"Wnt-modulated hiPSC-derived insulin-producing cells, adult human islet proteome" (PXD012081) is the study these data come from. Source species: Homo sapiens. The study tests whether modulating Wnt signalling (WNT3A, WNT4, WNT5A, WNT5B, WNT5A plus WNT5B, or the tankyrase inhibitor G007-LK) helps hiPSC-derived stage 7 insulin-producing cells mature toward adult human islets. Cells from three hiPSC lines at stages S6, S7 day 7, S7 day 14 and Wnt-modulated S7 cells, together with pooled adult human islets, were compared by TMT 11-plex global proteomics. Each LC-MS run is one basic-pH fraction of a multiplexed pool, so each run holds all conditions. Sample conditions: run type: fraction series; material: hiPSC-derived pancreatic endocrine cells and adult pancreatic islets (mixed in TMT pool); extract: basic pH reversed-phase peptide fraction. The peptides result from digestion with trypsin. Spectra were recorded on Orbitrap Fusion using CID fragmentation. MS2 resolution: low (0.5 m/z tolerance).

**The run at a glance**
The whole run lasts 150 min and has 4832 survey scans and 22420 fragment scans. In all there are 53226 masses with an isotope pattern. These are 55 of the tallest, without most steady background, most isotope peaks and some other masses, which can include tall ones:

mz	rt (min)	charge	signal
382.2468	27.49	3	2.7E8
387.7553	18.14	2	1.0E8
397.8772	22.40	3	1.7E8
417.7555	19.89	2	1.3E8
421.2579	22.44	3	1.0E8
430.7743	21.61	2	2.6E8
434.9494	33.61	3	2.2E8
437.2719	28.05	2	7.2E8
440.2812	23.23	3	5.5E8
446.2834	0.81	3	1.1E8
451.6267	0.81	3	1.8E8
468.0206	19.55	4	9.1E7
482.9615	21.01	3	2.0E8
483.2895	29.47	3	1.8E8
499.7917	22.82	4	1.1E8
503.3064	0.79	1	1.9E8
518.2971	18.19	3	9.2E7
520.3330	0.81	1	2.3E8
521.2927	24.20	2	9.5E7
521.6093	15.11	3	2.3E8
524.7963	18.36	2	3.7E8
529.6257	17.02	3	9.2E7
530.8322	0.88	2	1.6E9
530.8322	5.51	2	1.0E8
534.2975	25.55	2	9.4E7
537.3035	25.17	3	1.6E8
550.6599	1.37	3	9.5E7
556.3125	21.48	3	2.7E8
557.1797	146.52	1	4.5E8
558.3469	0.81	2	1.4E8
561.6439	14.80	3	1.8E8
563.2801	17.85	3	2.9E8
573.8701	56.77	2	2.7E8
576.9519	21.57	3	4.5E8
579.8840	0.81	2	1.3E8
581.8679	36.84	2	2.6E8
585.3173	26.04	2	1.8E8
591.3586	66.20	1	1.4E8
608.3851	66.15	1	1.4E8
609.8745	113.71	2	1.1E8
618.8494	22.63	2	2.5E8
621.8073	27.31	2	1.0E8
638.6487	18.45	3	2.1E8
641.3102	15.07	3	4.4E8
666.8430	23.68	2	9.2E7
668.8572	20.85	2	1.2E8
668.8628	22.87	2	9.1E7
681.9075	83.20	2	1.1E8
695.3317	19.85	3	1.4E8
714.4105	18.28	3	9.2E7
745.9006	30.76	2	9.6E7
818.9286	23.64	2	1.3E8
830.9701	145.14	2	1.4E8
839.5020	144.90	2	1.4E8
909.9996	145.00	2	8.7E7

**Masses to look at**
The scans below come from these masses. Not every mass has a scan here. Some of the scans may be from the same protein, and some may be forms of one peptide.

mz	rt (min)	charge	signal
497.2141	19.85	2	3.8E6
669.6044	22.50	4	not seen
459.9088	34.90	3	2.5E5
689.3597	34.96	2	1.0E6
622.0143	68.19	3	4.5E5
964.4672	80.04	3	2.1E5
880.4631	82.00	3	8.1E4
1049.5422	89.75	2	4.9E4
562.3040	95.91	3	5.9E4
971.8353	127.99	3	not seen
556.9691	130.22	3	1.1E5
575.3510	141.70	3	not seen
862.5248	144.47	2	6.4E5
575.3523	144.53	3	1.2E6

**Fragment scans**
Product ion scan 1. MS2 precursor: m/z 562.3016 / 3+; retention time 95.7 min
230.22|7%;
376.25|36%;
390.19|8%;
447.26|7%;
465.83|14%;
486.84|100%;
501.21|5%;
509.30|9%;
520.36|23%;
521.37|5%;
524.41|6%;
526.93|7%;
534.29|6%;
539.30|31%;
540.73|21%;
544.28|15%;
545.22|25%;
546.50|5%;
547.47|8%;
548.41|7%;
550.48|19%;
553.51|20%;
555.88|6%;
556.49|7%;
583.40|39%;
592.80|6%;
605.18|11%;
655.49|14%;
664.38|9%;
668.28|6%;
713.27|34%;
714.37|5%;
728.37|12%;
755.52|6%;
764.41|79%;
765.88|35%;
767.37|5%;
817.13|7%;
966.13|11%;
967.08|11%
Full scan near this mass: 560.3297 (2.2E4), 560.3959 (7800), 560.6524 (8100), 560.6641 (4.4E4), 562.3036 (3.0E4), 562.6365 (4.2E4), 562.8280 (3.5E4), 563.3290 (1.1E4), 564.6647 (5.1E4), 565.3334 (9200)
Best hit: (tmt)-DM(ox)IPDLSEYK(tmt), good
From: Dynamin-like GTPase OPA1, mitochondrial (OPA1, O60313)
Assignments: 376.25 y1, 539.30 y2, 668.28 y3, 755.52 y4, 540.73 y7²⁺, 605.18 b3, 465.83 b6²⁺, 509.30 b7²⁺, 655.49 b9²⁺, 556.49 p-H2O³⁺

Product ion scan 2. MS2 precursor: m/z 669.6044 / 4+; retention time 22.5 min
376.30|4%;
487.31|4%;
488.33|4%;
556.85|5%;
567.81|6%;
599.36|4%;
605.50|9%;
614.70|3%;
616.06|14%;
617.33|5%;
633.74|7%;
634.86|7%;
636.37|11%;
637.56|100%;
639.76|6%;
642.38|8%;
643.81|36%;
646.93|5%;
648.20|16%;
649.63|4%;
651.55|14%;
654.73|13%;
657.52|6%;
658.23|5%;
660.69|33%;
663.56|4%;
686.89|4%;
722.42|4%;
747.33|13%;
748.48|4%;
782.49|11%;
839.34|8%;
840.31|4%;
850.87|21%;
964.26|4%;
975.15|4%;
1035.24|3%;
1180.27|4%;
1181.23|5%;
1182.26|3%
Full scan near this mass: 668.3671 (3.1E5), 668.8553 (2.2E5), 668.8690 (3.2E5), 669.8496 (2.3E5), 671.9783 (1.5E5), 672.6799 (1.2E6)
Best hit: (tmt)-TQEQC(cam)VHNETK(tmt)N(deam)ELEK(tmt), tentative or (tmt)-TQEQC(cam)VHN(deam)ETK(tmt)NELEK(tmt), speculative
From: Dynamin-like GTPase OPA1, mitochondrial (OPA1, O60313)
Assignments (top candidate): 376.30 y1, 747.33 y4, 660.69 y7²⁺, 850.87 y10²⁺, 556.85 b7²⁺, 643.81 b12³⁺, 487.31 y2-H2O, 648.20 y12-H2O³⁺, 605.50 b11³⁺ or b8-NH3²⁺, 782.49 y9²⁺ or y15³⁺, 748.48 y4 M+1

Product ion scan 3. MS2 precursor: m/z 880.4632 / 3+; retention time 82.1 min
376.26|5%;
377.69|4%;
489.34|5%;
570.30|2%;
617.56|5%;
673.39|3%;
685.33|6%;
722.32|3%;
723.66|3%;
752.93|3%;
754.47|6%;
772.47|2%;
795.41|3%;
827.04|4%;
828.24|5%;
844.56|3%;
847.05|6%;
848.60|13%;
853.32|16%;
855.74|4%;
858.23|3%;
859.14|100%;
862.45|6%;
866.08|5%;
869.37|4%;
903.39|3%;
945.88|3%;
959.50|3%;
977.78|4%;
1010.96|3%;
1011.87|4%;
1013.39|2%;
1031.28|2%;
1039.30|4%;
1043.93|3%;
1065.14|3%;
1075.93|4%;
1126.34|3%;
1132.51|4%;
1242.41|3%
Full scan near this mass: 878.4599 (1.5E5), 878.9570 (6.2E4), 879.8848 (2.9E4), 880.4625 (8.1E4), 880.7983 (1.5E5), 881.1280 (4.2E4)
Best hit: (tmt)-AVAVDSTGTYM(ox)ATSGLDHQLK(tmt), firm
From: WD repeat-containing protein 46 (WDR46, O15213)
Assignments: 376.26 y1, 489.34 y2, 869.37 y5, 570.30 b4, 685.33 b5, 772.47 b6, 1011.87 b18²⁺, 1132.51 b20²⁺

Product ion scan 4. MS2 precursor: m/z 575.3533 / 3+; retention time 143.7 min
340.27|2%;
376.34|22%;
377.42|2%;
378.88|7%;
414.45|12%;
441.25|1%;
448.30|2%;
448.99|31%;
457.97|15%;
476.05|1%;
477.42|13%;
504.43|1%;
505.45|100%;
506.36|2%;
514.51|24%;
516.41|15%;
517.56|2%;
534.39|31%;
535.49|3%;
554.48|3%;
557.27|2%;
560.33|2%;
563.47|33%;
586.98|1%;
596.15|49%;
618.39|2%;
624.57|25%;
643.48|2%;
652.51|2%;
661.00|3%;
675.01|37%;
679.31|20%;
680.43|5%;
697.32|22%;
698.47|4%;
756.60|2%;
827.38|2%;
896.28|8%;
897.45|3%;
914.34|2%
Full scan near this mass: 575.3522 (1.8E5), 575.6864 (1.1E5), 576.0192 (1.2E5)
Best hit: (tmt)-AAVTALASLYGTK(tmt), good
From: Carboxypeptidase A1 (CPA1, P15085)
Assignments: 376.34 y1, 477.42 y2, 534.39 y3, 697.32 y4, 643.48 b5, 756.60 b6, 378.88 b6²⁺, 414.45 b7²⁺, 457.97 b8²⁺, 514.51 b9²⁺, 596.15 b10²⁺, 624.57 b11²⁺, 675.01 b12²⁺, 516.41 y3-H2O, 618.39 y10-H2O²⁺, 554.48 b4-H2O, 505.45 b9-H2O²⁺, 448.99 b8-H2O²⁺ or y6²⁺, 377.42 y1 M+1, 517.56 y3-H2O M+1, 535.49 y3 M+1, 698.47 y4 M+1

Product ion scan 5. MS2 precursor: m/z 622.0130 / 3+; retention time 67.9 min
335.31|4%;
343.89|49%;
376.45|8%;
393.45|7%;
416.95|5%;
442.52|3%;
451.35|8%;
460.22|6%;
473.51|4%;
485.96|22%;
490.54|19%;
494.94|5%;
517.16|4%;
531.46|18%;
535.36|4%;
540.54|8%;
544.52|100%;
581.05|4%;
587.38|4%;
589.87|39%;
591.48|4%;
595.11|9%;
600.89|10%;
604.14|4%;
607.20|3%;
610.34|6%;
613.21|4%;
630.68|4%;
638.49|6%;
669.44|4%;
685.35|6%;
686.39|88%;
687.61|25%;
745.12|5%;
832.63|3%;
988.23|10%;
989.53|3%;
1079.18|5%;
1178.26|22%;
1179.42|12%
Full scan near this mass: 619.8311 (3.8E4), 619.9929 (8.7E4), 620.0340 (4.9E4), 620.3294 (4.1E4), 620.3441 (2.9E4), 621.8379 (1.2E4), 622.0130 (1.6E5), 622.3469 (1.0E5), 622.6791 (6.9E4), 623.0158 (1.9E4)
Best hit: (tmt)-STVIDSSC(cam)VPVNK(tmt), firm
From: Proton myo-inositol cotransporter (SLC2A13, Q96QE2)
Assignments: 376.45 y1, 490.54 y2, 686.39 y4, 343.89 y4²⁺, 393.45 y5²⁺, 473.51 y6²⁺, 416.95 b6²⁺, 460.22 b7²⁺, 1178.26 b9, 589.87 b9²⁺, 638.49 b10²⁺, 669.44 y4-NH3, 451.35 b7-H2O²⁺, 531.46 b8-H2O²⁺, 1179.42 b9 M+1

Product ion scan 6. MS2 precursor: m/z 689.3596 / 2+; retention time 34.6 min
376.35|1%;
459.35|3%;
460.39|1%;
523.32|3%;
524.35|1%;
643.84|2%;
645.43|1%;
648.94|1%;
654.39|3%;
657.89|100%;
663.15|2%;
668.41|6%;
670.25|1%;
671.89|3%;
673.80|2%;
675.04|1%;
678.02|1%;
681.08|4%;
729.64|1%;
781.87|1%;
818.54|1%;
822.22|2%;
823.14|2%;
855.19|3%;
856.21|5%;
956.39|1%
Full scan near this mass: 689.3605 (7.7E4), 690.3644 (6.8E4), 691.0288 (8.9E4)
Best hit: (tmt)-EYFADM(ox)K(tmt), good or (tmt)-EFSDFM(ox)K(tmt), speculative
From: DNA topoisomerase 2-alpha (TOP2A, P11388)
Assignments (top candidate): 523.32 y2, 856.21 y5, 855.19 b5, 681.08 p-NH3²⁺, 524.35 y2 M+1

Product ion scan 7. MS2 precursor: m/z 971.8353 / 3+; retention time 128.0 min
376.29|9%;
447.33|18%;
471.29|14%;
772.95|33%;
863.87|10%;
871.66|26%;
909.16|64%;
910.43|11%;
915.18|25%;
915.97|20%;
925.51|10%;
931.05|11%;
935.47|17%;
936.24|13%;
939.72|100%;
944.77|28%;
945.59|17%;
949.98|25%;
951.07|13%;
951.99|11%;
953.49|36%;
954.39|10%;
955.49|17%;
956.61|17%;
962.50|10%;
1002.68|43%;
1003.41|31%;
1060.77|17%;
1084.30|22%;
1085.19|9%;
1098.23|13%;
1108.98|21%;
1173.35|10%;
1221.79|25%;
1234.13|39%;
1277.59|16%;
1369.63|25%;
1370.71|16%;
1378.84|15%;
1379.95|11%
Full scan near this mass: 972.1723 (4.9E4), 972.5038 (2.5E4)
Best hit: (tmt)-LQPTWNDLGDK(tmt)YN(deam)SMEDAK(tmt), good
From: Thioredoxin domain-containing protein 5 (TXNDC5, Q8NBS9)
Assignments: 376.29 y1, 447.33 y2, 909.16 y6, 772.95 y9²⁺, 915.18 y12²⁺, 1173.35 y16²⁺, 1221.79 y17²⁺, 471.29 b2, 1084.30 b7, 1369.63 b10, 863.87 b11²⁺, 1002.68 b13²⁺, 1234.13 b17²⁺, 1085.19 b7 M+1, 1370.71 b10 M+1

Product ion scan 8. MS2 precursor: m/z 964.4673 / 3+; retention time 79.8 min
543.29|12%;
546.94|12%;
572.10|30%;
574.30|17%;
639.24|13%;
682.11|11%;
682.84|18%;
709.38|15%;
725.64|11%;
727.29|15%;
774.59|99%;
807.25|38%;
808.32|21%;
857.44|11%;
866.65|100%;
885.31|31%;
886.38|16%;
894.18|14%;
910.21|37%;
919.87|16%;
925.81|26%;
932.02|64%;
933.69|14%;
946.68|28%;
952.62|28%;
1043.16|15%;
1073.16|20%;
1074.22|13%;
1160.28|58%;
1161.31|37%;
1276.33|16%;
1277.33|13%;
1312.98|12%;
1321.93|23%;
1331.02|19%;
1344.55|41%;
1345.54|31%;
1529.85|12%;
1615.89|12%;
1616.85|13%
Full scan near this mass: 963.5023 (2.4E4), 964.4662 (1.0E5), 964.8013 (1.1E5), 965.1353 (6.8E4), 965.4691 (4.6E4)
Best hit: no confident match

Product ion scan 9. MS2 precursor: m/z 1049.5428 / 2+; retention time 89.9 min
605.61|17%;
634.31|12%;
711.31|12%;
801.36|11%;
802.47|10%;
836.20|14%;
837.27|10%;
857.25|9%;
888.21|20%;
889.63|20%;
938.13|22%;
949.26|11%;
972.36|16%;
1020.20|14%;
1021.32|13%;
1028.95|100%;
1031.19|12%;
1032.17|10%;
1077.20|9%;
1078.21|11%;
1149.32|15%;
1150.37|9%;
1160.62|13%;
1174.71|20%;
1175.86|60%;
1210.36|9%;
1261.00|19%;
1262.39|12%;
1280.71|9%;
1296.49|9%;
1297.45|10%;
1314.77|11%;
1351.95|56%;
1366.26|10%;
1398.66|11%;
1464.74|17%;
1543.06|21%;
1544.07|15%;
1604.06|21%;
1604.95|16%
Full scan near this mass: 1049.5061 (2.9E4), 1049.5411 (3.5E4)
Best hit: (tmt)-DSQLQFEAISDEEK(tmt) at M+1, fair
From: DNA primase large subunit (PRIM2, P49643), if the peptide is right
Assignments: 634.31 y3, 836.20 y5, 949.26 y6, 1020.20 y7, 1149.32 y8, 1296.49 y9, 801.36 b5, 1077.20 b7, 837.27 y5 M+1, 1150.37 y8 M+1

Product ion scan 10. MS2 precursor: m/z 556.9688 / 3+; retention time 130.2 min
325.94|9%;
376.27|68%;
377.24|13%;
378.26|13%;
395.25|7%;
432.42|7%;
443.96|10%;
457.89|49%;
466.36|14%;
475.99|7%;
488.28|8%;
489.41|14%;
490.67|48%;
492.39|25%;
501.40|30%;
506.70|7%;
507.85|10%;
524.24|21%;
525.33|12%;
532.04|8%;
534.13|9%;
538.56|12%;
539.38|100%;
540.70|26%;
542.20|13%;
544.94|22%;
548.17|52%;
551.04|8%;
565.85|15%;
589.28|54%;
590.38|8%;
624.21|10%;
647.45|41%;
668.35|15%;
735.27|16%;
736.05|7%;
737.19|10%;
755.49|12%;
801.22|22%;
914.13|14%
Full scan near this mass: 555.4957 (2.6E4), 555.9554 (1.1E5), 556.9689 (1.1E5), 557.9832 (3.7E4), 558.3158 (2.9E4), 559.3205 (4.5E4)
Against scan 1, the neutral mass is about 16.00 Da lighter. The peaks in common include scan 1's y1, y2, y3, y4 and y7²⁺. Shifted by that mass, divided by the ion's charge: that scan's b3 to 589.28, b6²⁺ to 457.89, b7²⁺ to 501.40, b9²⁺ to 647.45.
Best hit: (tmt)-DMIPDLSEYK(tmt), firm
From: Dynamin-like GTPase OPA1, mitochondrial (OPA1, O60313)
Assignments: 376.27 y1, 539.38 y2, 668.35 y3, 755.49 y4, 378.26 y4²⁺, 540.70 y7²⁺, 475.99 b2, 589.28 b3, 801.22 b5, 457.89 b6²⁺, 501.40 b7²⁺, 565.85 b8²⁺, 647.45 b9²⁺, 492.39 y6²⁺ or b7-H2O²⁺, 551.04 p-H2O³⁺, 377.24 y1 M+1, 590.38 b3 M+1

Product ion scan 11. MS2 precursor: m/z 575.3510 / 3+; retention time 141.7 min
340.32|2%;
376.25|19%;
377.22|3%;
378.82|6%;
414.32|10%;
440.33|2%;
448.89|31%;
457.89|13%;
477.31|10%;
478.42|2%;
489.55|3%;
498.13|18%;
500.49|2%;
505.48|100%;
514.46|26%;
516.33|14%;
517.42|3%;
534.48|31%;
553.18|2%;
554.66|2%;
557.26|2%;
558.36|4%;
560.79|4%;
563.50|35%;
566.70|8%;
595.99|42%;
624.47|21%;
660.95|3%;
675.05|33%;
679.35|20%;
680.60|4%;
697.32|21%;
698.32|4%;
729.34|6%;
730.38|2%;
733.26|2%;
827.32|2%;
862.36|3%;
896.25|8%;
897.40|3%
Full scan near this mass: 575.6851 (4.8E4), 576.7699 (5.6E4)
The same precursor as scan 4, but 2 min earlier. Recurring here: that scan's b9²⁺, b10²⁺, b11²⁺, b12²⁺, y1, y2, y3 and y4.
Best hit: (tmt)-AAVTALASLYGTK(tmt), good
From: Carboxypeptidase A1 (CPA1, P15085)
Assignments: 376.25 y1, 477.31 y2, 534.48 y3, 697.32 y4, 378.82 b6²⁺, 414.32 b7²⁺, 457.89 b8²⁺, 514.46 b9²⁺, 595.99 b10²⁺, 624.47 b11²⁺, 675.05 b12²⁺, 516.33 y3-H2O, 679.35 y4-H2O, 505.48 b9-H2O²⁺, 448.89 b8-H2O²⁺ or y6²⁺, 377.22 y1 M+1, 478.42 y2 M+1, 517.42 y3-H2O M+1, 698.32 y4 M+1

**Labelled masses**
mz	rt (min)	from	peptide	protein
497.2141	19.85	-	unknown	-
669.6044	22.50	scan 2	(tmt)-TQEQC(cam)VHNETK(tmt)N(deam)ELEK(tmt) (site uncertain)	OPA1
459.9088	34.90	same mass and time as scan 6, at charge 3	(tmt)-EYFADM(ox)K(tmt)	TOP2A
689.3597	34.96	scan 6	(tmt)-EYFADM(ox)K(tmt)	TOP2A
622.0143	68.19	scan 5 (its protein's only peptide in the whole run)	(tmt)-STVIDSSC(cam)VPVNK(tmt)	SLC2A13 (rests on one peptide)
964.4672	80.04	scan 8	unknown	-
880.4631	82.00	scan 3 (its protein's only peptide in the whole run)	(tmt)-AVAVDSTGTYM(ox)ATSGLDHQLK(tmt)	WDR46 (rests on one peptide)
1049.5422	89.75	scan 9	(tmt)-DSQLQFEAISDEEK(tmt) at M+1 (uncertain)	PRIM2, if the peptide is right
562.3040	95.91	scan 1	(tmt)-DM(ox)IPDLSEYK(tmt)	OPA1
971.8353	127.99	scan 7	(tmt)-LQPTWNDLGDK(tmt)YN(deam)SMEDAK(tmt)	TXNDC5
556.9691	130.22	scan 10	(tmt)-DMIPDLSEYK(tmt)	OPA1
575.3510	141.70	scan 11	(tmt)-AAVTALASLYGTK(tmt)	CPA1
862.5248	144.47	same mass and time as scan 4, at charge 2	(tmt)-AAVTALASLYGTK(tmt)	CPA1
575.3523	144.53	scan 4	(tmt)-AAVTALASLYGTK(tmt)	CPA1

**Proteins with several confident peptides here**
- Scans 1, 2 and 10: 2 peptides of Dynamin-like GTPase OPA1, mitochondrial (OPA1, O60313). These scans cover residues 124-133 and 782-797 of its 960 residues.